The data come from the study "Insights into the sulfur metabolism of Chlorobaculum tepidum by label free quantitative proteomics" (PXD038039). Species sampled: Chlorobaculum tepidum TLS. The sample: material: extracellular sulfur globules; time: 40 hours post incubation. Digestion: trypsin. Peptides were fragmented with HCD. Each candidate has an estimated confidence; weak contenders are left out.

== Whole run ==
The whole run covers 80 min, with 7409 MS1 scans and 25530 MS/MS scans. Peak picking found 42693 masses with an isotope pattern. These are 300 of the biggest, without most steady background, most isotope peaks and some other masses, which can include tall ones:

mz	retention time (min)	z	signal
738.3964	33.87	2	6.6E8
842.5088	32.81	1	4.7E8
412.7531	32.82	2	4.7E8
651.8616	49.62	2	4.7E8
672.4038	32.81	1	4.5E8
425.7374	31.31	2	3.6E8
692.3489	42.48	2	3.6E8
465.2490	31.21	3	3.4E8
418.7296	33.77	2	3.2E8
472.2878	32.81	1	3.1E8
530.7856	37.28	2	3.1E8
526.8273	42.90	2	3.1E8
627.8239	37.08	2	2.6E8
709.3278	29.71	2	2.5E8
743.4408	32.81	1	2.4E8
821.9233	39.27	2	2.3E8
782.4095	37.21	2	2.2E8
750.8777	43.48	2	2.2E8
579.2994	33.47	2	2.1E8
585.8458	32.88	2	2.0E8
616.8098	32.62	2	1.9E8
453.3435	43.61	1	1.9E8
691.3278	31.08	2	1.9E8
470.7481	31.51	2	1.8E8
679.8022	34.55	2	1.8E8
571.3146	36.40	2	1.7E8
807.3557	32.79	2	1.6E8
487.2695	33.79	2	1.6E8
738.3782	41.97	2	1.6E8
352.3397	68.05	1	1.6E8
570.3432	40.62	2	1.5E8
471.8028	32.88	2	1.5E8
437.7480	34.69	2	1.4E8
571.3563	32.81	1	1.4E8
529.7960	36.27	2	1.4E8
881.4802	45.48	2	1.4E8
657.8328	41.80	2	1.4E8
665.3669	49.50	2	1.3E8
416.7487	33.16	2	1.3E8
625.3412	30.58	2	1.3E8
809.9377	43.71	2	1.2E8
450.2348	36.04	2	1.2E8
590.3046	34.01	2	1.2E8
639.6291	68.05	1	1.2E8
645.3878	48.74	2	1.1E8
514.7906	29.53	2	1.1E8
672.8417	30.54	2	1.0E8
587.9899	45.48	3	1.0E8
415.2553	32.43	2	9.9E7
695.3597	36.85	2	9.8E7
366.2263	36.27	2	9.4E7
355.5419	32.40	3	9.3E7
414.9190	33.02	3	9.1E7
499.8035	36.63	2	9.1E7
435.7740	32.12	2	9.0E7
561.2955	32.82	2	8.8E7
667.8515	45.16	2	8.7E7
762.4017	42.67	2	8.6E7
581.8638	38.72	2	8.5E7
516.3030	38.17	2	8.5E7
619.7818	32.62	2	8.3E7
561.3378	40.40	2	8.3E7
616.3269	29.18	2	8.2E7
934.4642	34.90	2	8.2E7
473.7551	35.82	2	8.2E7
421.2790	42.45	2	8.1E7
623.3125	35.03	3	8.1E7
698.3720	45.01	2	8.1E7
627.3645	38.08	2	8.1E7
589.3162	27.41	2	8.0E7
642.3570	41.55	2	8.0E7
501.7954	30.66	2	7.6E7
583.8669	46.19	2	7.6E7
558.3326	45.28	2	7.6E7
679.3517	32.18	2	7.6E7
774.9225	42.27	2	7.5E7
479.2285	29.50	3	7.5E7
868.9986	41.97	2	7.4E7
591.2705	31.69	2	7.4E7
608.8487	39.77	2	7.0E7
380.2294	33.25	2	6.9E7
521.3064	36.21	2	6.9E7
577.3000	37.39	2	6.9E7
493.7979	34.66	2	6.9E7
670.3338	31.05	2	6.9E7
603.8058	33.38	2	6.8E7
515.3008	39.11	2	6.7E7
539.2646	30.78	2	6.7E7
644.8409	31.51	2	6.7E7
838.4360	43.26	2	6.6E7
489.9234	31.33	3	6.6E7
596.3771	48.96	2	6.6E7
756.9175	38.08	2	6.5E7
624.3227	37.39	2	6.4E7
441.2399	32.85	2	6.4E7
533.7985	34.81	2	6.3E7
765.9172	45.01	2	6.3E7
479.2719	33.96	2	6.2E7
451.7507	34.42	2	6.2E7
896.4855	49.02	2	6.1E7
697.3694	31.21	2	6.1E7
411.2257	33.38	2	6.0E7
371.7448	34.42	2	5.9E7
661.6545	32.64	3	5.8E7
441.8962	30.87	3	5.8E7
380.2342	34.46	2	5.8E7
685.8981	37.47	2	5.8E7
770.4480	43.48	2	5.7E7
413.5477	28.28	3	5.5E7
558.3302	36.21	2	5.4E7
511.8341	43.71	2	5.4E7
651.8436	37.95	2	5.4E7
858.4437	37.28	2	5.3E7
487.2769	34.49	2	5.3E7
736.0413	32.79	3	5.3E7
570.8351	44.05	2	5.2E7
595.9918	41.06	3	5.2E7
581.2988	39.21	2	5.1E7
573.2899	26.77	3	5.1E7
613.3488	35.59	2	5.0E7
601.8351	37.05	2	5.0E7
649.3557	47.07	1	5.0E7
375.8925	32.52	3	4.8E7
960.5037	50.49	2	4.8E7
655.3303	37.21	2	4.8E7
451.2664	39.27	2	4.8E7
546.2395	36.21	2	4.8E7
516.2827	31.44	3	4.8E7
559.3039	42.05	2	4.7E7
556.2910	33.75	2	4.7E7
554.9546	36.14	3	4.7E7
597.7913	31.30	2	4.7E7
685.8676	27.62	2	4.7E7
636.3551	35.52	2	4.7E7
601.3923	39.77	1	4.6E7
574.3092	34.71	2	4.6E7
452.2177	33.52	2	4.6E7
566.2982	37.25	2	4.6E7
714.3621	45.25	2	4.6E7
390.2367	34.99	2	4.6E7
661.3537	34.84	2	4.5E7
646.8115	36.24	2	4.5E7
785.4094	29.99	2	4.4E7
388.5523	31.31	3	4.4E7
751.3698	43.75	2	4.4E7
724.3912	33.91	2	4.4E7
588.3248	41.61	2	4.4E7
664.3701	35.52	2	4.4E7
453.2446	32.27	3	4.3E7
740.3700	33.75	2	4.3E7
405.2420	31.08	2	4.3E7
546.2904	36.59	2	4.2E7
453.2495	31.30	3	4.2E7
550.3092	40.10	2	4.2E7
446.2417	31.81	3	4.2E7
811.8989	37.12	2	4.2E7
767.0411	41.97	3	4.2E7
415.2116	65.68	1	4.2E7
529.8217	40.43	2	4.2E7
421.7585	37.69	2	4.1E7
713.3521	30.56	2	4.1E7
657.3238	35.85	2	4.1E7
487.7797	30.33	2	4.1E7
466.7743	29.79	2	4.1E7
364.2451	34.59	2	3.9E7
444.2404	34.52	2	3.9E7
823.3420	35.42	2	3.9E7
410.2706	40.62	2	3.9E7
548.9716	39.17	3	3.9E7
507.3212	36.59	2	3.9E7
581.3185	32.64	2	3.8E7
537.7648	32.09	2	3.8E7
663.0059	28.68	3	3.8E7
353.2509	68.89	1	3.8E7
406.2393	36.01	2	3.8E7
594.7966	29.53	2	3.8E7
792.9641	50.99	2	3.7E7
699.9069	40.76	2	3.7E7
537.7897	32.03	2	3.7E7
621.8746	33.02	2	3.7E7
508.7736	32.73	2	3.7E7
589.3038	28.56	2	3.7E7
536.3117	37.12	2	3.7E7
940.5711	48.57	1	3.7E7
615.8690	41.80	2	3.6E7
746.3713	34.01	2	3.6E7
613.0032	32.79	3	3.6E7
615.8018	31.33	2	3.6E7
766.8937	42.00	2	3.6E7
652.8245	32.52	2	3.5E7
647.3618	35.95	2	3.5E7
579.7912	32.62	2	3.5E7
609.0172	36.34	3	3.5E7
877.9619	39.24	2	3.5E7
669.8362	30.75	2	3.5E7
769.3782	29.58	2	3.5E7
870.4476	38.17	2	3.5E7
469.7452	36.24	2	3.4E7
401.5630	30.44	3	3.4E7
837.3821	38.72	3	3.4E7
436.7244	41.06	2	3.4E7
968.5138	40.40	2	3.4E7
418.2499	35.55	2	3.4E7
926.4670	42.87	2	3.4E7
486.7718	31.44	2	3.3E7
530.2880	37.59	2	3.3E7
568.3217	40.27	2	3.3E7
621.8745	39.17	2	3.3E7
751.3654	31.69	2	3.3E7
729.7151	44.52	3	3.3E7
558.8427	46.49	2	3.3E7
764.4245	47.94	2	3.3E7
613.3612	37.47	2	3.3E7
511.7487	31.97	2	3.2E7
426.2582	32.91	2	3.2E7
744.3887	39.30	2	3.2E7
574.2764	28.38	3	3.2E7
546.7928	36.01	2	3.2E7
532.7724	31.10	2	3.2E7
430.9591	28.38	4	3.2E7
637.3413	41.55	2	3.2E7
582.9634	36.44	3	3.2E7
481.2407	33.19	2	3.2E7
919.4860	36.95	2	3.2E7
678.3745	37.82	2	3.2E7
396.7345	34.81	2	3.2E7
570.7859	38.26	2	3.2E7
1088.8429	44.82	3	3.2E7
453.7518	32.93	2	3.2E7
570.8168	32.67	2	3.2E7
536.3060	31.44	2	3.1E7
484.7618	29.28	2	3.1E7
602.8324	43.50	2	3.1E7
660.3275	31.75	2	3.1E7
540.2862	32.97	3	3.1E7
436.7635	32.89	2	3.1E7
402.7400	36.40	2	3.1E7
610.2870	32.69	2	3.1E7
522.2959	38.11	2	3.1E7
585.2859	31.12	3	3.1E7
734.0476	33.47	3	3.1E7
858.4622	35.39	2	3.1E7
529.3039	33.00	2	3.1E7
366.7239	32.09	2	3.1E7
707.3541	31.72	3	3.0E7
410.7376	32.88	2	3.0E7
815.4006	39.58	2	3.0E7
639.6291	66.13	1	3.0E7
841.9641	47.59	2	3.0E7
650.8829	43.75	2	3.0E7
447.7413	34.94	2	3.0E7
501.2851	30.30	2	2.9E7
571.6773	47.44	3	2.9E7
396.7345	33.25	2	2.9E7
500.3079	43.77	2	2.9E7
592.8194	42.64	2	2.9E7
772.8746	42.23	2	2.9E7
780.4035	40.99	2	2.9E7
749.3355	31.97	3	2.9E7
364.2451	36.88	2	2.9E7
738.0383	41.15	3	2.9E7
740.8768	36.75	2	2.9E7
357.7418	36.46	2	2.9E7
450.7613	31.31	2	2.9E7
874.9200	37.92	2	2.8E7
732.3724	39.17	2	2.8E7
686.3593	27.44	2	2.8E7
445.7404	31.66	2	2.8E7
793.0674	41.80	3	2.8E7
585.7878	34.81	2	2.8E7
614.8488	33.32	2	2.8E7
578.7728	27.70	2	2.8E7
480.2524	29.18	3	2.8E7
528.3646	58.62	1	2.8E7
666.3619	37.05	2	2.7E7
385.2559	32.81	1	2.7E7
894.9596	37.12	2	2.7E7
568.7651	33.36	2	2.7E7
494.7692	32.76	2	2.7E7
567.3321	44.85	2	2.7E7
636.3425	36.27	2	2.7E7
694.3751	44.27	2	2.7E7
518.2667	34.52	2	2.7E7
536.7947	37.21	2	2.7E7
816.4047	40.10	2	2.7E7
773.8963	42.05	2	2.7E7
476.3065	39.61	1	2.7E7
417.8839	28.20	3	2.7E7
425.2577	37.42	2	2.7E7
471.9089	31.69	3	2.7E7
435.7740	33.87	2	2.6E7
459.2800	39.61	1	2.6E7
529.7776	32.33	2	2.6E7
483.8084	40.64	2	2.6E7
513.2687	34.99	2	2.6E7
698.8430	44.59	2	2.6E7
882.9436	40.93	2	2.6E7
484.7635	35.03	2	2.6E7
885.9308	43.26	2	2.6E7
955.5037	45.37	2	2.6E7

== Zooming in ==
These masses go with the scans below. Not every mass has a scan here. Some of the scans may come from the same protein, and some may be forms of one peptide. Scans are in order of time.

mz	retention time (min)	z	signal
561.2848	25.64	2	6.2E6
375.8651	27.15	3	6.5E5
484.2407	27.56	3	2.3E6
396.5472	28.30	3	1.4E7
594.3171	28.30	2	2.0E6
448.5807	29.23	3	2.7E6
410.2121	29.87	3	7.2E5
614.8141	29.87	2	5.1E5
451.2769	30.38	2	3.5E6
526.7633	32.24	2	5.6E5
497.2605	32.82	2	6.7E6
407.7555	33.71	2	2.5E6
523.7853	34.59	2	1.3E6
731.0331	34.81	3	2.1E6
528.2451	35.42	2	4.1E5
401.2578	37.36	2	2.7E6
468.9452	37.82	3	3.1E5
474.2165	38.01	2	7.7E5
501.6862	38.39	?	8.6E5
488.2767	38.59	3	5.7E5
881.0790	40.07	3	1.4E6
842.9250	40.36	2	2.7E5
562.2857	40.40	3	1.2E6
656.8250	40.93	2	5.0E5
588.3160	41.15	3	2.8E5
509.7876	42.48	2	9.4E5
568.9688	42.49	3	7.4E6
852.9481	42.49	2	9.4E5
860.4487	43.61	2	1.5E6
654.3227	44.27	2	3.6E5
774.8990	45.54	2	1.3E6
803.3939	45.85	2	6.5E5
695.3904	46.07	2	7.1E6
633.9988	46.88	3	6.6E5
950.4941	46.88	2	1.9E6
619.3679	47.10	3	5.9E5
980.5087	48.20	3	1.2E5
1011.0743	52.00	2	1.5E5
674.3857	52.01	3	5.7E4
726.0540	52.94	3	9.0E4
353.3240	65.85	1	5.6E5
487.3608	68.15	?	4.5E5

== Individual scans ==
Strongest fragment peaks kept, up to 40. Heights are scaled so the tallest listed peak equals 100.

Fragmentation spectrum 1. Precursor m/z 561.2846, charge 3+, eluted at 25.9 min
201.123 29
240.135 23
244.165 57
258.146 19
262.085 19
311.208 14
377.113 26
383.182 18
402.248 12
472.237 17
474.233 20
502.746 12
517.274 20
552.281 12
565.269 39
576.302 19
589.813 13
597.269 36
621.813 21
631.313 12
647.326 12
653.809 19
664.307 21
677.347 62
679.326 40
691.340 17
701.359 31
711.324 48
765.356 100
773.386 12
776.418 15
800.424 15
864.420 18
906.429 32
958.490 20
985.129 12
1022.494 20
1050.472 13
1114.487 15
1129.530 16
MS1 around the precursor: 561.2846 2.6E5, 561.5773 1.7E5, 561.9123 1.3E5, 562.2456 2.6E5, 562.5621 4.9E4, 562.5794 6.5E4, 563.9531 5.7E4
Fragment ions: nothing assigned
Possible peptides: no confident match
Part of the spectrum fits: VGTVTM(ox)DQVR, charge 2, m/z 561.28; its peaks: 258.146: b3, 402.248: y3, 517.274: y4, 664.307: y5, 765.356: y6, 864.420: y7, 1022.494: y9

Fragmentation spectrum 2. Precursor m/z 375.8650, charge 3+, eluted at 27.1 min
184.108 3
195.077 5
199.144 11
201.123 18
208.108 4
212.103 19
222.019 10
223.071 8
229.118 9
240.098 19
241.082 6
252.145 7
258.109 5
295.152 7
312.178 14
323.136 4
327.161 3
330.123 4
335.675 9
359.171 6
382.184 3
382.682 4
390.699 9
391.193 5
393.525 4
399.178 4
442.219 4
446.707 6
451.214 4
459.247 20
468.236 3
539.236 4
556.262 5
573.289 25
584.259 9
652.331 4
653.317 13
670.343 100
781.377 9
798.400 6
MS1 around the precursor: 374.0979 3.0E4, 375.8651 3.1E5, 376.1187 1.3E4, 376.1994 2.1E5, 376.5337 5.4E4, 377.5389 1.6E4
Fragment ions: 184.108: int(PN-28), 199.144: b2, 201.123: int(VE-28), 212.103: int(PN), 229.118: int(VE), 240.098: int(EQ-18), 258.109: int(EQ), 295.152: y2-17, 312.178: y2, 327.161: y5-17^2+, 335.675: y5^2+, 359.171: int(PNF), 391.193: y6-17^2+, 399.178: int(NFH), 442.219: y3-17, 459.247: y3, 556.262: y4-17, 573.289: y4, 653.317: y5-17, 670.343: y5, 781.377: y6-17, 798.400: y6
Possible peptides:
  VVEQPNFHR (99%)
Protein: Light-independent protochlorophyllide reductase subunit N (bchN, Q9F716)

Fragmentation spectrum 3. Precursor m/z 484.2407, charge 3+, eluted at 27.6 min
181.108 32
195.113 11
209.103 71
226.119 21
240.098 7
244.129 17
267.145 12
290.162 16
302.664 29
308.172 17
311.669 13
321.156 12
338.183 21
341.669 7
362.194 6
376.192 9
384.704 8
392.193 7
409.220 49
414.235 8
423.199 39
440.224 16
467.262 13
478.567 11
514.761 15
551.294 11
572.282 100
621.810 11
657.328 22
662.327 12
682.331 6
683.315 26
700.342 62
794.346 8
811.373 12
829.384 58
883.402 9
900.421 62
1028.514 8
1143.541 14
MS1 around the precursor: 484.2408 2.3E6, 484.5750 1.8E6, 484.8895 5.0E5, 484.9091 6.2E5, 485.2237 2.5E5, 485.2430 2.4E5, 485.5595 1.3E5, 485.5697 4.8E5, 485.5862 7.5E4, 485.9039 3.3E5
Fragment ions: 181.108: a2, 209.103: b2, 244.129: int(DK), 267.145: b5-18^2+, 290.162: b3-18, 302.664: b6-18^2+, 308.172: b3, 311.669: b6^2+, 321.156: y2-17, 338.183: y2, 376.192: b7^2+, 392.193: y3-17, 409.220: y3, 414.235: int(AVDK), 423.199: b4, 440.224: b8^2+, 478.567: precursor-17^3+, 514.761: y8^2+, 551.294: b5, 572.282: y4, 621.810: y10^2+, 657.328: y11^2+, 683.315: y5-17, 700.342: y5, 811.373: y6-18, 829.384: y6, 883.402: y7-17, 900.421: y7, 1028.514: y8, 1143.541: y9
Possible peptides:
  HAVDKAEQYAYR (99%)
Protein: Large ribosomal subunit protein bL20 (rplT, Q8KAM7)

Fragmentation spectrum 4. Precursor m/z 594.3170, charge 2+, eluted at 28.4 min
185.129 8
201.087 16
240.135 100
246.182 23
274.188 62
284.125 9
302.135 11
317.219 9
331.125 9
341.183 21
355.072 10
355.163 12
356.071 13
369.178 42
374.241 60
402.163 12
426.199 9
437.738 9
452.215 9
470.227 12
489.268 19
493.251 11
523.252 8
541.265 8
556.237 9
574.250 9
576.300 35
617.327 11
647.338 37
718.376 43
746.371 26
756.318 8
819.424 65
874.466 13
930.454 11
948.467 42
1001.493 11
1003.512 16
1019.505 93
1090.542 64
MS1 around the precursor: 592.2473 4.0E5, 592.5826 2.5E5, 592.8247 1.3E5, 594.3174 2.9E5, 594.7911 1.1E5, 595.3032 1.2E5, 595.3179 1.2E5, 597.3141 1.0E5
Fragment ions: 185.129: b2, 274.188: y2, 437.738: y7^2+, 493.251: y8-18^2+, 617.327: y5, 746.371: y6, 874.466: y7, 1003.512: y8
Possible peptides:
  LAEKEDLDVR (99%)
Protein: Translation initiation factor IF-2 (infB, Q8KFT1)

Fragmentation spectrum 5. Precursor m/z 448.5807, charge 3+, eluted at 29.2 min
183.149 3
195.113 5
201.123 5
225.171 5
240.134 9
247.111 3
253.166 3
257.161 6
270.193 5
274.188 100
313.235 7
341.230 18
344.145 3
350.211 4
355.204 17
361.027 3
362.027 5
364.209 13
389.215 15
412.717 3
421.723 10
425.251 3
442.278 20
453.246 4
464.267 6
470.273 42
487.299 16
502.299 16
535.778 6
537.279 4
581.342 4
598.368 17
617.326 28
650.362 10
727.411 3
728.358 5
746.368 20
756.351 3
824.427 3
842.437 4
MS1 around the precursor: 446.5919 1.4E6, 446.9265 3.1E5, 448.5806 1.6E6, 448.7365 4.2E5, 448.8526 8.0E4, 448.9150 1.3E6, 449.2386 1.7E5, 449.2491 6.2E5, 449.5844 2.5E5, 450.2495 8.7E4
Compared with scan 4, the neutral mass is about 156.10 Da heavier. Recurring here: that scan's y2, y5 and y6. Moved by the same mass: scan 4's b2 to 341.230 (b3 here).
Fragment ions: 195.113: y3^2+, 253.166: b2-17, 257.161: y2-17, 270.193: b2, 274.188: y2, 313.235: a3, 341.230: b3, 344.145: int(DLD), 355.204: b6-18^2+, 364.209: b6^2+, 389.215: y3, 412.717: b7-18^2+, 421.723: b7^2+, 442.278: a4, 453.246: b4-17, 470.273: b4, 502.299: y4, 535.778: b9^2+, 581.342: b5-17, 598.368: b5, 617.326: y5, 727.411: b6, 728.358: y6-18, 746.368: y6, 824.427: b7-18, 842.437: b7
Possible peptides:
  RLAEKEDLDVR (99%)
Protein: Translation initiation factor IF-2 (infB, Q8KFT1)

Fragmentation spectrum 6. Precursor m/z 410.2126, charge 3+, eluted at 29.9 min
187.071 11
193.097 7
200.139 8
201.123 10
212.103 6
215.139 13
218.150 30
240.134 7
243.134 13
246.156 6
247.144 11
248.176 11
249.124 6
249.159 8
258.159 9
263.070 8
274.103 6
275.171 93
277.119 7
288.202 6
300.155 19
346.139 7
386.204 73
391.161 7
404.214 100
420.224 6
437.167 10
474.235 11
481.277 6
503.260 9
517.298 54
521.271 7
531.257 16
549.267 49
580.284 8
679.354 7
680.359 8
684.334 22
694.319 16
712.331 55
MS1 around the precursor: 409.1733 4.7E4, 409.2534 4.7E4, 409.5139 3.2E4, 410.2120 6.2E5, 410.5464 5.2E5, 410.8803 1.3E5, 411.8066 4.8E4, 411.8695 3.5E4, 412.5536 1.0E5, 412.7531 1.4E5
Fragment ions: 187.071: int(EG), 200.139: y2-18, 201.123: y2-17, 215.139: int(IE-28), 218.150: y2, 243.134: int(IE), 248.176: a2, 249.124: int(FE-28), 258.159: b2-18, 274.103: int(ESG), 275.171: y3, 277.119: int(FE), 300.155: int(IEG), 386.204: y4-18, 404.214: y4, 437.167: int(ESGY), 474.235: b4-18, 517.298: y5, 521.271: a5, 531.257: b5-18, 549.267: b5, 680.359: y6, 684.334: a6, 694.319: b6-18, 712.331: b6
Possible peptides:
  KFESGYIEGAK (99%)
Protein: Basic membrane protein A (bmpA, Q8KDL1)

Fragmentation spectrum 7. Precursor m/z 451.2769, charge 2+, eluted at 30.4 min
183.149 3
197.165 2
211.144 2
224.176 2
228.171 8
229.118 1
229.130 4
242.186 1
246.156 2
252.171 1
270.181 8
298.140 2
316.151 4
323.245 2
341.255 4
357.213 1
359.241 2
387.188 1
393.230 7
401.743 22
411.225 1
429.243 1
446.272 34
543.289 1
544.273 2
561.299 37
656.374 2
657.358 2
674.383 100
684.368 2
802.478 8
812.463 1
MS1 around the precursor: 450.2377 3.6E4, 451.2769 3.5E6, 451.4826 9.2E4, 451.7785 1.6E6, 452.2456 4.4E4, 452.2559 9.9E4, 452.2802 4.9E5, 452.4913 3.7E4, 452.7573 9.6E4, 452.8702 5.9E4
Fragment ions: 211.144: b2-17, 228.171: b2, 229.118: int(LD), 229.130: y2-17, 242.186: int(KL), 246.156: y2, 298.140: int(LDS-18), 316.151: int(LDS), 323.245: b3-18, 341.255: b3, 357.213: int(KLD), 359.241: y3, 387.188: int(DSIA), 393.230: y7-17^2+, 401.743: y7^2+, 429.243: y4-17, 446.272: y4, 543.289: y5-18, 544.273: y5-17, 561.299: y5, 656.374: y6-18, 657.358: y6-17, 674.383: y6, 802.478: y7
Possible peptides:
  VKLDSIAR (99%)
Protein: Translation initiation factor IF-2 (infB, Q8KFT1)

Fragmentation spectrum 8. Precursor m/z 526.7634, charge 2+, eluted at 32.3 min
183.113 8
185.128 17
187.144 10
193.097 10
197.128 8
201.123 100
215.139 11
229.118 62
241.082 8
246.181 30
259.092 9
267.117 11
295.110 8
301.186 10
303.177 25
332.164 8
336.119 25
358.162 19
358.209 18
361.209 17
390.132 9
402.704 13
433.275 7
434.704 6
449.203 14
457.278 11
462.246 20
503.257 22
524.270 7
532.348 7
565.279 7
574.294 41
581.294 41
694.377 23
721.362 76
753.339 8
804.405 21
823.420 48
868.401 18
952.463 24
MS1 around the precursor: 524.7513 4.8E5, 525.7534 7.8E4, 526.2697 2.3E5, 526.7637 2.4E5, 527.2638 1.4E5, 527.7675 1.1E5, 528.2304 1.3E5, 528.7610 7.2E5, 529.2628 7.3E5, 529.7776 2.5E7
Fragment ions: 185.128: b2, 303.177: y2, 332.164: b3, 402.704: y7-64^2+, 434.704: y7^2+, 503.257: y4, 574.294: y5, 721.362: y6, 804.405: y7-64, 868.401: y7
Possible peptides:
  ALM(ox)FAAEQR (99%)
Protein: Polyphosphate kinase 2 (ppk2, O68984)

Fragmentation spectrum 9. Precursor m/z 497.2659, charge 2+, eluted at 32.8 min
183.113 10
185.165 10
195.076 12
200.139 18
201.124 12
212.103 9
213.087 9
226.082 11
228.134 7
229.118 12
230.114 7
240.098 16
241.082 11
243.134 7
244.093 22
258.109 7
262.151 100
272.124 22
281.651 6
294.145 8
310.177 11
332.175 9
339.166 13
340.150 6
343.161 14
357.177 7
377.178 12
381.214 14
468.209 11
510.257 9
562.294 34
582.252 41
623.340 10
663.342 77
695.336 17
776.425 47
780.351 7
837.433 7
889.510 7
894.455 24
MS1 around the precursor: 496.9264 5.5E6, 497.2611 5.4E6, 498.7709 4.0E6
Fragment ions: 272.124: b3, 310.177: y2, 381.214: y3, 510.257: y4, 623.340: y5, 837.433: y7, 894.455: y8
Possible peptides:
  VGDVIEAYK (90%)
Protein: Translation initiation factor IF-2 (infB, Q8KFT1)

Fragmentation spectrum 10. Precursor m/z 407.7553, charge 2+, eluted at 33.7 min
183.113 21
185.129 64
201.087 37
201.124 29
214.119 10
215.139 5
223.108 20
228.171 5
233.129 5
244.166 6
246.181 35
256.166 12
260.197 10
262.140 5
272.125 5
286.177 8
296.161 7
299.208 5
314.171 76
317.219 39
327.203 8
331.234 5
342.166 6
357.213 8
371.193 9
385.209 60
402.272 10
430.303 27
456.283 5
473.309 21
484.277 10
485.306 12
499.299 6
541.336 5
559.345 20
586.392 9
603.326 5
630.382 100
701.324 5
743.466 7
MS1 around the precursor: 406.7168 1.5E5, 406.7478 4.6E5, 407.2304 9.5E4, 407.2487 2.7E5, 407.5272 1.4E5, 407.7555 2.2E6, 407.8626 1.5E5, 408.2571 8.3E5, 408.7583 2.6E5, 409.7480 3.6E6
Fragment ions: 185.129: b2, 201.087: int(AE), 228.171: a3, 246.181: y2, 256.166: b3, 296.161: int(LAE-18), 299.208: y3-18, 314.171: int(LAE), 317.219: y3, 357.213: a4, 385.209: b4, 430.303: y4, 541.336: y5-18, 559.345: y5, 630.382: y6, 743.466: y7
Possible peptides:
  ALAEIAVK (99%)
Protein: Large ribosomal subunit protein bL20 (rplT, Q8KAM7)

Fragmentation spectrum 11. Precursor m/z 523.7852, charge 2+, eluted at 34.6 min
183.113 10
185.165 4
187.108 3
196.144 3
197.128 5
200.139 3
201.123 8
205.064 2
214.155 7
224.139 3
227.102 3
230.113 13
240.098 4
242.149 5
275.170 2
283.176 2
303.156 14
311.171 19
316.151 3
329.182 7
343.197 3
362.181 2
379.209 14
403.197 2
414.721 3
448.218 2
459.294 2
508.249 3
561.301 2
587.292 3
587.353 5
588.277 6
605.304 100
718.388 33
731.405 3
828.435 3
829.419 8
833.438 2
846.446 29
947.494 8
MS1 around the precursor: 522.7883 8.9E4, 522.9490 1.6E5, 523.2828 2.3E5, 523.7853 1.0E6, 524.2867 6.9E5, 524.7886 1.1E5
Fragment ions: 183.113: b2-18, 201.123: b2, 214.155: int(QL-28), 227.102: int(PE), 230.113: int(TQ), 242.149: int(QL), 303.156: y5^2+, 311.171: b3-18, 329.182: b3, 343.197: int(TQL), 362.181: y3-17, 379.209: y3, 414.721: y7-18^2+, 508.249: y4, 587.292: y5-18, 588.277: y5-17, 605.304: y5, 718.388: y6, 828.435: y7-18, 829.419: y7-17, 846.446: y7, 947.494: y8
Possible peptides:
  VTQLPEGFR (99%)
Protein: GMP synthase [glutamine-hydrolyzing] (guaA, Q8KFZ5)

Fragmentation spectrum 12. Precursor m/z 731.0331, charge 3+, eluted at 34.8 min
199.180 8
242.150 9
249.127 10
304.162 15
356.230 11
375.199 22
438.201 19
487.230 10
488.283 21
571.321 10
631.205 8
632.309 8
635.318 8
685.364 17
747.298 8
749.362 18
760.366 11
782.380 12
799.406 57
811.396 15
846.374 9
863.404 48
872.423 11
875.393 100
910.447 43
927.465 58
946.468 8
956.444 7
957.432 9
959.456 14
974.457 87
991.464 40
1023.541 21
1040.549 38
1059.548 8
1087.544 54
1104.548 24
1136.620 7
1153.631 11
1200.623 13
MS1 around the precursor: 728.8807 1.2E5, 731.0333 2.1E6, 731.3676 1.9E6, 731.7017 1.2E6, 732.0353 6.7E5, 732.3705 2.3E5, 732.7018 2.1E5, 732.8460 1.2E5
Fragment ions: 242.150: int(LQ), 304.162: y2, 356.230: b3, 375.199: y3, 438.201: b7^2+, 487.230: y8-18^2+, 488.283: y4, 571.321: y5-64, 632.309: b5, 635.318: y5, 685.364: y6-64, 749.362: y6, 760.366: b6, 799.406: y7-64, 811.396: b7-64, 846.374: y7-17, 863.404: y7, 875.393: b7, 927.465: y8-64, 946.468: a8, 956.444: b8-18, 957.432: b8-17, 974.457: b8, 991.464: y8, 1023.541: b9-64, 1040.549: y9-64, 1059.548: a9, 1087.544: b9, 1104.548: y9, 1153.631: y10-64, 1200.623: b10
Possible peptides:
  KVQM(ox)EQDVLLQNNM(ox)LAER (99%)
Protein: Hydrogenase accessory protein HypB (hypB, Q8KBI9)

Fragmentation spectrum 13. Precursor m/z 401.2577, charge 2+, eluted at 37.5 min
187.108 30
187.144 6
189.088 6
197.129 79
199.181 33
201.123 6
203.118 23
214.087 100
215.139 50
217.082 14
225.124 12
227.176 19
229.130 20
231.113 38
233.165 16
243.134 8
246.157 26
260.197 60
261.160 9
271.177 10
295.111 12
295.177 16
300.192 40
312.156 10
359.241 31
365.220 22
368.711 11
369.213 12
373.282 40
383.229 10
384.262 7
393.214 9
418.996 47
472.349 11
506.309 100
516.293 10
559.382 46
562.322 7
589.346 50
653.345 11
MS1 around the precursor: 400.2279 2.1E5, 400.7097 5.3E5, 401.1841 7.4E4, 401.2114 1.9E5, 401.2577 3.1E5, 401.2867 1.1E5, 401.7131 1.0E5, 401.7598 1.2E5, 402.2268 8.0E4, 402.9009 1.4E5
Fragment ions: 215.139: a2, 225.124: b2-18, 243.134: b2, 260.197: y2, 300.192: int(LSV), 312.156: b3-18, 373.282: y3, 472.349: y4, 559.382: y5
Possible peptides:
  ELSVIIK (95%)
Protein: Translation initiation factor IF-2 (infB, Q8KFT1)

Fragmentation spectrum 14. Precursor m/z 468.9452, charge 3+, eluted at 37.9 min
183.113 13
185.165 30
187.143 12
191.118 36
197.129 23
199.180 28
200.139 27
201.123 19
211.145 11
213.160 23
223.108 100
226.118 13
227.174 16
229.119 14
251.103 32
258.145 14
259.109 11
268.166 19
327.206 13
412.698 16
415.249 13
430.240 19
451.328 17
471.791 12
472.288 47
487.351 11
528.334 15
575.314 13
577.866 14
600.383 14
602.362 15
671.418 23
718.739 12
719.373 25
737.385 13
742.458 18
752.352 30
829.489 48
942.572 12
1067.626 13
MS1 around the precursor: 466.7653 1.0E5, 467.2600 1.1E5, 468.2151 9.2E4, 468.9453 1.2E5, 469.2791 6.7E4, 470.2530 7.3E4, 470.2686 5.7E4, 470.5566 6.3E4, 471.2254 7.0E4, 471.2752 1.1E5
Fragment ions: 183.113: int(LS-18), 185.165: int(VL-28), 199.180: int(LL-28), 200.139: int(AK), 201.123: int(LS), 211.145: int(PI), 213.160: int(VL), 223.108: a2, 227.174: int(LL), 251.103: b2, 327.206: y6-18^2+, 415.249: y8^2+, 471.791: y9^2+, 472.288: y4, 528.334: y10^2+, 577.866: y11^2+, 600.383: y5, 671.418: y6, 742.458: y7, 829.489: y8, 942.572: y9
Possible peptides:
  SYVLLSAAKPISR (99%)
Protein: Membrane protein, putative (CT0488, Q8KF44)

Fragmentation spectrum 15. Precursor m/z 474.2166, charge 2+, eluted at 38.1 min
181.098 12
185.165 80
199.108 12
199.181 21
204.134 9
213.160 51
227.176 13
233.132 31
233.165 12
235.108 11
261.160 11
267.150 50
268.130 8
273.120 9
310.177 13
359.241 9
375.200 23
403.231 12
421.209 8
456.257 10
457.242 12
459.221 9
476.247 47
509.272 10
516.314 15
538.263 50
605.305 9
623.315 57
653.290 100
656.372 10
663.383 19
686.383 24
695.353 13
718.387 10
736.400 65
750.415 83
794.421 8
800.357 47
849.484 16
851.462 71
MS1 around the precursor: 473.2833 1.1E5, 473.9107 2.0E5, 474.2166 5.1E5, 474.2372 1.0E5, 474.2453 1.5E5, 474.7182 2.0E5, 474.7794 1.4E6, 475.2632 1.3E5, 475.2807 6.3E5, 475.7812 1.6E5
Fragment ions: 267.150: a2, 538.263: y4, 653.290: y5, 800.357: y6
Possible peptides:
  FFDSFER (95%)
Protein: RNA polymerase sigma-70 factor, ECF subfamily (CT0648, Q8KEN8)
Apparently also in the isolation window: VLLFTGNGK, charge 2, m/z 474.78; its peaks: 204.134: y2, 213.160: b2, 375.200: y4, 476.247: y5, 623.315: y6, 736.400: y7, 849.484: y8

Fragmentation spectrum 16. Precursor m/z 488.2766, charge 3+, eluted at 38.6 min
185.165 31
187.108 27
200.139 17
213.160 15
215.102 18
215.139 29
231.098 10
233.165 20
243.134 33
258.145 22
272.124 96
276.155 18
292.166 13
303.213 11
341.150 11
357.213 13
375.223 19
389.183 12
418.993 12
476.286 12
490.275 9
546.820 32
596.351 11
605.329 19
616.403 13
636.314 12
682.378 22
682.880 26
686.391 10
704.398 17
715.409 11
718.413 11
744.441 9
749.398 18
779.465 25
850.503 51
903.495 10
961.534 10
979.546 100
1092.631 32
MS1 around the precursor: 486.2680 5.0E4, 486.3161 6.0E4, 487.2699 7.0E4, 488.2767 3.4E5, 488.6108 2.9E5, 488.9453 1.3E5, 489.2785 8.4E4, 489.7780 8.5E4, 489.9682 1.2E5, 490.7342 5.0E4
Against scan 9, the neutral mass is about 469.29 Da heavier. The peaks in common include that scan's b3. Moved by the same mass: that scan's y2 to 779.465 (y6 here), y3 to 850.503 (y7 here), y4 to 979.546 (y8 here), y5 to 1092.631 (y9 here).
Fragment ions: 185.165: int(VI-28), 187.108: int(DV-28), 213.160: int(VI), 215.102: int(DV), 215.139: int(IE-28), 243.134: int(IE), 258.145: y2-18, 272.124: b3, 276.155: y2, 292.166: int(YK), 357.213: y3-18, 375.223: y3, 476.286: int(AYKI), 490.275: y8^2+, 546.820: y9^2+, 596.351: y10^2+, 616.403: y5, 682.378: y12^2+, 682.880: y12^2+ 13C, 779.465: y6, 850.503: y7, 961.534: y8-18, 979.546: y8, 1092.631: y9
Possible peptides:
  VGDVIEAYKIVEK (99%)
Protein: Translation initiation factor IF-2 (infB, Q8KFT1)

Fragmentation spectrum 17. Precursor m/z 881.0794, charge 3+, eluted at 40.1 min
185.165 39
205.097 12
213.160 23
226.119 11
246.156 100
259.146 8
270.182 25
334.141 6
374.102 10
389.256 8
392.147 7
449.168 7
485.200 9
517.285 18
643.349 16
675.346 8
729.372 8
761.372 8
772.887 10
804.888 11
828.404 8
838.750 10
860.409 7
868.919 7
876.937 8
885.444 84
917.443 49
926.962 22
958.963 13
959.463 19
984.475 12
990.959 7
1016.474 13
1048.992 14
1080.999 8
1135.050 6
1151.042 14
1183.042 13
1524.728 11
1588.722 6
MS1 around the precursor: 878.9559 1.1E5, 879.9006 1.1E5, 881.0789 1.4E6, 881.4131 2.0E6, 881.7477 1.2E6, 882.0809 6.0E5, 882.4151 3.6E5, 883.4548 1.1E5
Fragment ions: 185.165: a2, 205.097: int(GF), 213.160: b2, 226.119: int(PQ), 246.156: y2, 259.146: y4^2+, 270.182: b3, 334.141: int(GFE), 392.147: int(FED), 449.168: int(GFED), 485.200: int(PQSGD), 517.285: y4, 643.349: y12-64^2+, 675.346: y12^2+, 729.372: y14-64^2+, 761.372: y14^2+, 772.887: y15-64^2+, 804.888: y15^2+, 860.409: y16-17^2+, 868.919: y16^2+, 885.444: y17-64^2+, 917.443: y17^2+, 958.963: y18-64^2+, 959.463: y18-64^2+ 13C, 990.959: y18^2+, 1588.722: b15-17
Possible peptides:
  VLGFEDM(ox)PQSGDVLTVM(ox)ASDRDAR (90%)
Protein: Translation initiation factor IF-2 (infB, Q8KFT1)

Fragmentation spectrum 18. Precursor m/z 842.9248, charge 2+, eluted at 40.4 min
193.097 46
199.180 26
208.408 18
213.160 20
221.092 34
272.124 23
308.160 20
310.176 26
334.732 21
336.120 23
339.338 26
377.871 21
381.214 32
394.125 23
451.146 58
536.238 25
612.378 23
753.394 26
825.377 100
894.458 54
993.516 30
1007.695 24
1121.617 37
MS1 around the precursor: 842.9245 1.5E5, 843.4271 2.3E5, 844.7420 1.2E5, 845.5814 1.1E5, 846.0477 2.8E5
Relative to scan 9, this peptide measures about 691.32 Da heavier. Recurring here: that scan's y2, y3 and y8.
Fragment ions: 193.097: a2, 213.160: int(VI), 221.092: b2, 272.124: int(VGD), 310.176: y2, 336.120: b3, 381.214: y3, 394.125: int(YDD), 451.146: b4, 894.458: y8, 993.516: y9, 1121.617: y10
Possible peptides:
  GYDDIKVGDVIEAYK (99%)
Protein: Translation initiation factor IF-2 (infB, Q8KFT1)

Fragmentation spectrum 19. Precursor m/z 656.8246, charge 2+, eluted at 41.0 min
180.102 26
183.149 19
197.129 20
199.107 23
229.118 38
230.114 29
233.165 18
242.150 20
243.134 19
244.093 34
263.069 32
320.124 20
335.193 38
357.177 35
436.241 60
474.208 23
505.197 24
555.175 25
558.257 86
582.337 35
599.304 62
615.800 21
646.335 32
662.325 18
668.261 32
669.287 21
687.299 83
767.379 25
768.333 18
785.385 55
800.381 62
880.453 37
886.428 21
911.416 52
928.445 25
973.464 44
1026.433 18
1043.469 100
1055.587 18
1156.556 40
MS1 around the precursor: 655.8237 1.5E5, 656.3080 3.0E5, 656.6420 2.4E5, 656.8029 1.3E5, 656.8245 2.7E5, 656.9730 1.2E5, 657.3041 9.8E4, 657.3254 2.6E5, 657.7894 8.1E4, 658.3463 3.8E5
Fragment ions: nothing assigned
Possible peptides: not identified

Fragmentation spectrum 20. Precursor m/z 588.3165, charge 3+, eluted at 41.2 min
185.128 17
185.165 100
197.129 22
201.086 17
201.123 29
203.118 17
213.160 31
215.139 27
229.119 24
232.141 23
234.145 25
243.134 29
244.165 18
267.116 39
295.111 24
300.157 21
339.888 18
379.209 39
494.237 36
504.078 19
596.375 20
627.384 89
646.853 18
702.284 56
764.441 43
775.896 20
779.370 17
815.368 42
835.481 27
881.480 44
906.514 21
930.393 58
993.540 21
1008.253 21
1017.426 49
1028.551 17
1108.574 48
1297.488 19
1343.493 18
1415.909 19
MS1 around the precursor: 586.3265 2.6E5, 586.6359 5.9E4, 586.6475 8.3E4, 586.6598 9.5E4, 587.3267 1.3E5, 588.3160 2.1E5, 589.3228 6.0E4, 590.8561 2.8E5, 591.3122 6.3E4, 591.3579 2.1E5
Fragment ions: 185.165: a2, 213.160: b2, 300.157: int(ALD), 627.384: y5, 646.853: y12^2+, 764.441: y6, 775.896: y14^2+, 835.481: y7, 906.514: y8, 993.540: y9, 1108.574: y10
Possible peptides:
  VLEEALDSAAHPLLER (99%)
Protein: Polyphosphate kinase 2 (ppk2, O68984)

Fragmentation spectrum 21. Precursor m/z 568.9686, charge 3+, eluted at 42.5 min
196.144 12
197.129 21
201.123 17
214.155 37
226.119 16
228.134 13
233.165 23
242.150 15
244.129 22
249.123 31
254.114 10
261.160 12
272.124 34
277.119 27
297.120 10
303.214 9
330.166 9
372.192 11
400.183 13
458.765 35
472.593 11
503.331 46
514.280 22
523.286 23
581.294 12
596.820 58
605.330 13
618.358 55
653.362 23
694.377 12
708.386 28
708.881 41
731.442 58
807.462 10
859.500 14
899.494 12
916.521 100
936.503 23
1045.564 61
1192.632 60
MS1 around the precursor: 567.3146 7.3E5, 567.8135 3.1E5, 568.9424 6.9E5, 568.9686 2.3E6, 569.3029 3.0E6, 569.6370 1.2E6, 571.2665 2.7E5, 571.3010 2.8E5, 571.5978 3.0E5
Fragment ions: 201.123: int(SL), 214.155: int(QI-28), 228.134: int(VQ), 233.165: int(IF-28), 242.150: int(QI), 244.129: a3, 249.123: int(FE-28), 254.114: b3-18, 261.160: int(IF), 272.124: b3, 277.119: int(FE), 303.214: y2, 400.183: b4, 458.765: y8^2+, 503.331: y4, 514.280: y9-18^2+, 523.286: y9^2+, 596.820: y10^2+, 618.358: y5, 653.362: y11^2+, 708.386: y12-18^2+, 708.881: y12-17^2+, 731.442: y6, 859.500: y7, 899.494: y8-17, 916.521: y8, 1045.564: y9, 1192.632: y10
Possible peptides:
  DGVQIFEGQLDSLKR (99%)
Protein: Translation initiation factor IF-2 (infB, Q8KFT1)

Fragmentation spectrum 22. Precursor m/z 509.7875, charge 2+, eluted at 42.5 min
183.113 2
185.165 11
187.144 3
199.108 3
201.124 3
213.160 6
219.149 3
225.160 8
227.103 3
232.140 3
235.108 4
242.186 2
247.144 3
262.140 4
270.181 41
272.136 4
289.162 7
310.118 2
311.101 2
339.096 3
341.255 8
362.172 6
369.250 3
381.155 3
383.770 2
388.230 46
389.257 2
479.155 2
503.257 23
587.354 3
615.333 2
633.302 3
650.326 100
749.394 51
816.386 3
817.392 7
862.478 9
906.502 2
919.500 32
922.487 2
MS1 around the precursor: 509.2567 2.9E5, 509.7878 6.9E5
Fragment ions: 185.165: int(LV-28), 213.160: int(LV), 219.149: int(VF-28), 232.140: y2, 242.186: a3, 247.144: int(VF), 270.181: b3, 272.136: y3-17, 289.162: y3, 341.255: a4, 362.172: int(VFD), 369.250: b4, 388.230: y4, 503.257: y5, 633.302: y6-17, 650.326: y6, 749.394: y7, 862.478: y8, 919.500: y9
Possible peptides:
  VGLVFDVGGR (99%)
Protein: Basic membrane protein A (bmpA, Q8KDL1)

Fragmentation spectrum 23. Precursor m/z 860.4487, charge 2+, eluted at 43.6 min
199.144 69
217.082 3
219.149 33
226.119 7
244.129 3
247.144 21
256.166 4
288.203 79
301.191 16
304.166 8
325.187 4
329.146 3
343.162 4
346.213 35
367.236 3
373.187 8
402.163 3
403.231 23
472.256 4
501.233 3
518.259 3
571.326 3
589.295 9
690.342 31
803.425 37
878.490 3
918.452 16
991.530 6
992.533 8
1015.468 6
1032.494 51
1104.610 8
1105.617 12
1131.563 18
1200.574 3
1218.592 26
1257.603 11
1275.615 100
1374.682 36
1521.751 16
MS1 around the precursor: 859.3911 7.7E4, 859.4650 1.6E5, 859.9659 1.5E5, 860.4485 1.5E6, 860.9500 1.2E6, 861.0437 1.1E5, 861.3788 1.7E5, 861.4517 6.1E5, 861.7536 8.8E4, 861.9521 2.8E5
Fragment ions: 199.144: b2, 219.149: int(VF-28), 226.119: int(VGS-18), 244.129: int(VGS), 247.144: int(VF), 288.203: y2, 304.166: int(FVG), 329.146: int(VND), 343.162: int(NDI), 346.213: b3, 403.231: y3, 501.233: y4-17, 518.259: y4, 571.326: b6-18, 589.295: y5, 690.342: y6, 803.425: y7, 918.452: y8, 1015.468: y9-17, 1032.494: y9, 1131.563: y10, 1200.574: y11-18, 1218.592: y11, 1257.603: y12-18, 1275.615: y12, 1374.682: y13, 1521.751: y14
Possible peptides:
  VVFVGSVNDITADDLR (99%)
Protein: Light-independent protochlorophyllide reductase subunit N (bchN, Q9F716)

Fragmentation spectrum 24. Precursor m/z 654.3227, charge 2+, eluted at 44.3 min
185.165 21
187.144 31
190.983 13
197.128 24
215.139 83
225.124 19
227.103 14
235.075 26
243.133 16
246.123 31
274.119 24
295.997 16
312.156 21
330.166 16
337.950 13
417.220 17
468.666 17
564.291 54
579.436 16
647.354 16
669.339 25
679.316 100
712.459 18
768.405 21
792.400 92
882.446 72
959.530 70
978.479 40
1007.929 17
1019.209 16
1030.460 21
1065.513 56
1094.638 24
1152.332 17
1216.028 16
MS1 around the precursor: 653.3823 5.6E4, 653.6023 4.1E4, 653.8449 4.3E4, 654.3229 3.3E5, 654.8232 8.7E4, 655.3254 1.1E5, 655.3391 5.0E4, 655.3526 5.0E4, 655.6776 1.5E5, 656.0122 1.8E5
Fragment ions: 215.139: a2, 225.124: b2-18, 243.133: b2, 246.123: int(SW-28), 274.119: int(SW), 312.156: b3-18, 330.166: b3, 417.220: y3, 564.291: y4, 679.316: y5, 792.400: y6, 978.479: y7, 1065.513: y8
Possible peptides:
  ELSWIDFNQR (99%)
Protein: Polyphosphate kinase 2 (ppk2, O68984)

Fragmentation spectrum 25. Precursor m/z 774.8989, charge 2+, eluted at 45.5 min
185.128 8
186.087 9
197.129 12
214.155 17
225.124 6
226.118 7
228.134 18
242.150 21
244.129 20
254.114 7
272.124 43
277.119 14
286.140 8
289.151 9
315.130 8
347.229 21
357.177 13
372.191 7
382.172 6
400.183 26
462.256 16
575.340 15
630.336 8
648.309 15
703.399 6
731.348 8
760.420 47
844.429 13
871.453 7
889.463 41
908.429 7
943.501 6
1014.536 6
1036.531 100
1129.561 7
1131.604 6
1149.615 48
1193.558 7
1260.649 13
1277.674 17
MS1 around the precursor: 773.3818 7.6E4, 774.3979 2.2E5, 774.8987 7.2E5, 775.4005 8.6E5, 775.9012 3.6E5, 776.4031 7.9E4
Against scan 21, the neutral mass is about 156.10 Da lighter. Shared peaks include scan 21's b3 and b4. Moved by the same mass: scan 21's y4 to 347.229 (y3 here), y5 to 462.256 (y4 here), y6 to 575.340 (y5 here), y7 to 703.399 (y6 here), y8 to 760.420 (y7 here).
Fragment ions: 186.087: int(GQ), 228.134: int(VQ), 244.129: a3, 254.114: b3-18, 272.124: b3, 277.119: int(FE), 315.130: int(EGQ), 347.229: y3, 357.177: int(QLD), 382.172: b4-18, 400.183: b4, 462.256: y4, 575.340: y5, 630.336: y11-18^2+, 703.399: y6, 760.420: y7, 871.453: y8-18, 889.463: y8, 1036.531: y9, 1131.604: y10-18, 1149.615: y10, 1260.649: y11-17, 1277.674: y11
Possible peptides:
  DGVQIFEGQLDSLK (99%)
Protein: Translation initiation factor IF-2 (infB, Q8KFT1)
Apparently also in the isolation window: LAGLDAVIM(ox)PGFGDR, charge 2, m/z 774.40; its peaks: 185.128: b2, 242.150: b3, 648.309: y6, 908.429: y8, 1193.558: y11

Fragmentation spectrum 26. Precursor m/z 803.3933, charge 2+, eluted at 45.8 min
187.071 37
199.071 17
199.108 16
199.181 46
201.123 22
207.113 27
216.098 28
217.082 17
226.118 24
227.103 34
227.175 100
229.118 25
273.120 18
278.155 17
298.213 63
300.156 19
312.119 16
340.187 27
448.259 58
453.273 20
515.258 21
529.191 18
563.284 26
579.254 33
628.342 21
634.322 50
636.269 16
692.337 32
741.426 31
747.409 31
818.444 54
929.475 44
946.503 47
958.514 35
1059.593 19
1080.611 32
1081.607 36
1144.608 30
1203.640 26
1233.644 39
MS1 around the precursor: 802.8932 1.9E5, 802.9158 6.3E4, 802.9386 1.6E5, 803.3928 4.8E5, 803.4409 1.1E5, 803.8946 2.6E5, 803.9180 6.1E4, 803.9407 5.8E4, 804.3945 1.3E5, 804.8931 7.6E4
Fragment ions: 187.071: b2, 278.155: y2, 300.156: int(LAD), 448.259: y4, 529.191: b6-18, 563.284: y5, 634.322: y6, 747.409: y7, 818.444: y8, 929.475: y9-17, 946.503: y9, 1059.593: y10, 1203.640: y12
Possible peptides:
  ADTDGSIQALADGLMK (99%)
Protein: Translation initiation factor IF-2 (infB, Q8KFT1)

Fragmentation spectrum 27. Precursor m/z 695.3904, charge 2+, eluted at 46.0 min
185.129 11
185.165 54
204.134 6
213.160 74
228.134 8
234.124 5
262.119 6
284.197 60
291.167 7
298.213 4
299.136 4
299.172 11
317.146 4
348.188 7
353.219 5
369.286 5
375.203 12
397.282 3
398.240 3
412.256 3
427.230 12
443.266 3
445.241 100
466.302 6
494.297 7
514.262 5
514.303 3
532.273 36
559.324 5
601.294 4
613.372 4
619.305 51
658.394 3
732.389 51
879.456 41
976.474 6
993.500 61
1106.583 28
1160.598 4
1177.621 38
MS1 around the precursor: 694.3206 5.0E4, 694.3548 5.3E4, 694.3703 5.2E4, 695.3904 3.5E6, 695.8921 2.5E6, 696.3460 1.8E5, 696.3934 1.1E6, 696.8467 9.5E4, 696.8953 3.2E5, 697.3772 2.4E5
Fragment ions: 185.129: int(LA), 185.165: a2, 204.134: y2, 213.160: b2, 228.134: int(LN), 234.124: int(NF-28), 262.119: int(NF), 284.197: b3, 291.167: y3, 298.213: int(LAL), 299.136: int(PGSG), 299.172: int(ALN), 348.188: y4, 369.286: a4, 375.203: int(LNF), 397.282: b4, 412.256: int(LALN), 427.230: y5-18, 445.241: y5, 494.297: b5-17, 514.262: y6-18, 532.273: y6, 601.294: y7-18, 619.305: y7, 658.394: b6, 732.389: y8, 879.456: y9, 976.474: y10-17, 993.500: y10, 1106.583: y11, 1160.598: y12-17, 1177.621: y12
Possible peptides:
  VLALNFLSSPGSGK (99%)
Protein: Hydrogenase accessory protein HypB (hypB, Q8KBI9)

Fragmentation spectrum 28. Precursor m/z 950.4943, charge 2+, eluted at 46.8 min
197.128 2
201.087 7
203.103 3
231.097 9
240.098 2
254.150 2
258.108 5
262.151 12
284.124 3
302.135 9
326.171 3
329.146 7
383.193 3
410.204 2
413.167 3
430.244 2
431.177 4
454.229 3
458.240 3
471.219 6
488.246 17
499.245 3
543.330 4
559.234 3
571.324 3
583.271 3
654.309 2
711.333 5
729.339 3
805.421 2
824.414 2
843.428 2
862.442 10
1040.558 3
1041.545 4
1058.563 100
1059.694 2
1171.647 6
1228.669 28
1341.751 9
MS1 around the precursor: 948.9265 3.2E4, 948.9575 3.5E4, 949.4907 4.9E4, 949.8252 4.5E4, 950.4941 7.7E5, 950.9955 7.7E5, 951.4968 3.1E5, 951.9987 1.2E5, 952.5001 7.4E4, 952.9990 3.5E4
Fragment ions: 197.128: int(PV), 201.087: int(EA), 203.103: a2, 231.097: b2, 240.098: int(EQ-18), 254.150: int(PVG), 258.108: int(EQ), 262.151: y2, 284.124: b3-18, 302.135: b3, 329.146: int(AEQ), 413.167: b4-18, 431.177: b4, 458.240: int(PVGGF), 471.219: y4-17, 488.246: y4, 559.234: b5, 571.324: int(PVGGFL), 654.309: b6-18, 711.333: b7-18, 729.339: b7, 805.421: y7, 824.414: b8-18, 862.442: y8, 1040.558: y10-18, 1041.545: y10-17, 1058.563: y10, 1171.647: y11, 1228.669: y12, 1341.751: y13
Possible peptides:
  TEAEQLGIPVGGFLPESR (99%)
Protein: Light-independent protochlorophyllide reductase subunit N (bchN, Q9F716)

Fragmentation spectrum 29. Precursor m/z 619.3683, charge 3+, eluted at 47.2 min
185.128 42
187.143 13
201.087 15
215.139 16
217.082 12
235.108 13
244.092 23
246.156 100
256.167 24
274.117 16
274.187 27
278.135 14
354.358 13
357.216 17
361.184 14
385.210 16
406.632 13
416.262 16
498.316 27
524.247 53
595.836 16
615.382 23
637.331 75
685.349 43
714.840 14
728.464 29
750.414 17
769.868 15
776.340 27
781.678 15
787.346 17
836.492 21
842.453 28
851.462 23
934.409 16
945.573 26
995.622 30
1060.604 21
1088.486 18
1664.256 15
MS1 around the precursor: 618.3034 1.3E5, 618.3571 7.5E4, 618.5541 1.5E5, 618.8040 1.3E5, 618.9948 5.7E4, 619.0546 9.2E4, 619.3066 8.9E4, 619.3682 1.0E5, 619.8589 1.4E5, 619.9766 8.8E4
Compared with scan 10, the neutral mass is about 1041.59 Da heavier. Shared peaks include scan 10's b2, b3 and b4.
Fragment ions: 185.128: b2, 256.167: b3, 357.216: a4, 385.210: b4, 836.492: y16^2+, 945.573: y9, 1060.604: y10
Possible peptides:
  ALAEIAVKDPAAFSLIVK (90%)
Protein: Large ribosomal subunit protein bL20 (rplT, Q8KAM7)

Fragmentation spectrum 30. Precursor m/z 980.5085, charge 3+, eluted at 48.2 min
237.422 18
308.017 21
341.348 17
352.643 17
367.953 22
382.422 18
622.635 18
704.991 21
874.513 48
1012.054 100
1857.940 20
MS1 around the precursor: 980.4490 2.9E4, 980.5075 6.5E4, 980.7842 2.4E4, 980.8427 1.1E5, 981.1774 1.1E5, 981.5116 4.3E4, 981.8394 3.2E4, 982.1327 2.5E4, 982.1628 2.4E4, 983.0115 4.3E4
Fragment ions: 874.513: y7, 1012.054: y18^2+
Possible peptides:
  TDSENGTLVPAAIAEPDLRDPLLYVNR (60%)
  anything else (40%)
Protein: Polyphosphate kinase 2 (ppk2, O68984), if the peptide is right

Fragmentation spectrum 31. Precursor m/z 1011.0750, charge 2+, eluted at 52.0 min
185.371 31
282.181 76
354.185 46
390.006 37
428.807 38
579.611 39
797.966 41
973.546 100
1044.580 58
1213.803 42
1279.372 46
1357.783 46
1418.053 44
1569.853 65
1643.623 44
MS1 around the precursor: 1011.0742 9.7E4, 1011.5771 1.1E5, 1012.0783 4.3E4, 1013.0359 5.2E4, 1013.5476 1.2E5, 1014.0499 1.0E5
Fragment ions: 282.181: b3, 973.546: y8, 1044.580: y9, 1357.783: y12, 1569.853: y14
Possible peptides:
  LPAIGPDTVLAPIQPYLSR (90%)
Protein: Light-independent protochlorophyllide reductase subunit N (bchN, Q9F716)

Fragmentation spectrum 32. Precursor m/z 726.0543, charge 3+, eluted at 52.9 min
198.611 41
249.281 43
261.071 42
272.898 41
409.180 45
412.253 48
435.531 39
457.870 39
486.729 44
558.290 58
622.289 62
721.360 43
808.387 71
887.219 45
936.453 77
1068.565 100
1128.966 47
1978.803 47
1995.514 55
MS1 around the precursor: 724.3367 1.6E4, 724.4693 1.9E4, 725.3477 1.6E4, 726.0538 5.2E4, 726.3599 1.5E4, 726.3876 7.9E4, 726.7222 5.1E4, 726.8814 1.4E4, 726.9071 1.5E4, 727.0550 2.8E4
Fragment ions: 558.290: y6-64, 622.289: y6, 721.360: y7, 808.387: y8, 936.453: y9, 1068.565: y11-64
Possible peptides:
  VWQAFSVLLPVQSVGVM(ox)GDK (60%)
  anything else (40%)
Protein: GMP synthase [glutamine-hydrolyzing] (guaA, Q8KFZ5), if the peptide is right

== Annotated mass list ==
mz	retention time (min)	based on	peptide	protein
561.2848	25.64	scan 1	no label	-
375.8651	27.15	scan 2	VVEQPNFHR	bchN
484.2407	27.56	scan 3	HAVDKAEQYAYR	rplT
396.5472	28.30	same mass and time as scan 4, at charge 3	LAEKEDLDVR	infB
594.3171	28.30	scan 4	LAEKEDLDVR	infB
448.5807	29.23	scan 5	RLAEKEDLDVR	infB
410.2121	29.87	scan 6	KFESGYIEGAK	bmpA
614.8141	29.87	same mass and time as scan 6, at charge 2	KFESGYIEGAK	bmpA
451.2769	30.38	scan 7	VKLDSIAR	infB
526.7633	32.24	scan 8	ALM(ox)FAAEQR	ppk2
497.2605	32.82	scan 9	VGDVIEAYK	infB
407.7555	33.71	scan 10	ALAEIAVK	rplT
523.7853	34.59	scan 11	VTQLPEGFR	guaA
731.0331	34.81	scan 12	KVQM(ox)EQDVLLQNNM(ox)LAER	hypB
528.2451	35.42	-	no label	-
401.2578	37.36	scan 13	ELSVIIK	infB
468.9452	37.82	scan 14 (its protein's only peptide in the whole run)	SYVLLSAAKPISR	Membrane protein, putative (Q8KF44) (rests on one peptide)
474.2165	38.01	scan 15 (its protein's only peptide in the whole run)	FFDSFER	RNA polymerase sigma-70 factor, ECF subfamily (Q8KEN8) (rests on one peptide)
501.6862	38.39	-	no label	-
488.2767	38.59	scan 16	VGDVIEAYKIVEK	infB
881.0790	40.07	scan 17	VLGFEDM(ox)PQSGDVLTVM(ox)ASDRDAR	infB
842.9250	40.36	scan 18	GYDDIKVGDVIEAYK	infB
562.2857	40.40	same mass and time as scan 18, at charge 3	GYDDIKVGDVIEAYK	infB
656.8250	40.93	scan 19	no label	-
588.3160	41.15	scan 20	VLEEALDSAAHPLLER	ppk2
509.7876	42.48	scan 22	VGLVFDVGGR	bmpA
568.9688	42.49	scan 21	DGVQIFEGQLDSLKR	infB
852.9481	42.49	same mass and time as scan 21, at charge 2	DGVQIFEGQLDSLKR	infB
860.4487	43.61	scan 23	VVFVGSVNDITADDLR	bchN
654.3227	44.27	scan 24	ELSWIDFNQR	ppk2
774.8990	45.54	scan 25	DGVQIFEGQLDSLK	infB
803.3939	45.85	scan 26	ADTDGSIQALADGLMK	infB
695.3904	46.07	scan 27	VLALNFLSSPGSGK	hypB
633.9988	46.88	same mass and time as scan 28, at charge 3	TEAEQLGIPVGGFLPESR	bchN
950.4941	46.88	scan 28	TEAEQLGIPVGGFLPESR	bchN
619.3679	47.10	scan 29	ALAEIAVKDPAAFSLIVK	rplT
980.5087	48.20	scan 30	TDSENGTLVPAAIAEPDLRDPLLYVNR (uncertain)	ppk2, if the peptide is right
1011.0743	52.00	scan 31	LPAIGPDTVLAPIQPYLSR	bchN
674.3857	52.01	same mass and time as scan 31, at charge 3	LPAIGPDTVLAPIQPYLSR	bchN
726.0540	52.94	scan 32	VWQAFSVLLPVQSVGVM(ox)GDK (uncertain)	guaA, if the peptide is right
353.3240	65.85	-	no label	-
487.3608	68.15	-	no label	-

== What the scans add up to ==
- Scans 2, 23, 28 and 31: 4 peptides of Light-independent protochlorophyllide reductase subunit N (bchN, Q9F716). These scans cover residues 162-195, 199-217 and 330-338 of its 419 residues.
- Scans 3, 10 and 29: 3 peptides of Large ribosomal subunit protein bL20 (rplT, Q8KAM7). These scans cover residues 37-48 and 94-111 of its 115 residues.
- Scans 4, 5, 7, 9, 13, 16, 17, 18, 21, 25 and 26: 11 peptides of Translation initiation factor IF-2 (infB, Q8KFT1). These scans cover residues 653-676, 697-704, 713-735, 781-791, 858-872 and 892-910 of its 914 residues.
- Scans 6 and 22: 2 peptides of Basic membrane protein A (bmpA, Q8KDL1). These scans cover residues 43-52 and 184-194 of its 347 residues.
- Scans 8, 20 and 24: 3 peptides of Polyphosphate kinase 2 (ppk2, O68984). These scans cover residues 29-54 and 405-413 of its 714 residues. Scan 30 may belong here too.
- Scans 12 and 27: 2 peptides of Hydrogenase accessory protein HypB (hypB, Q8KBI9). These scans cover residues 65-82 and 92-105 of its 279 residues.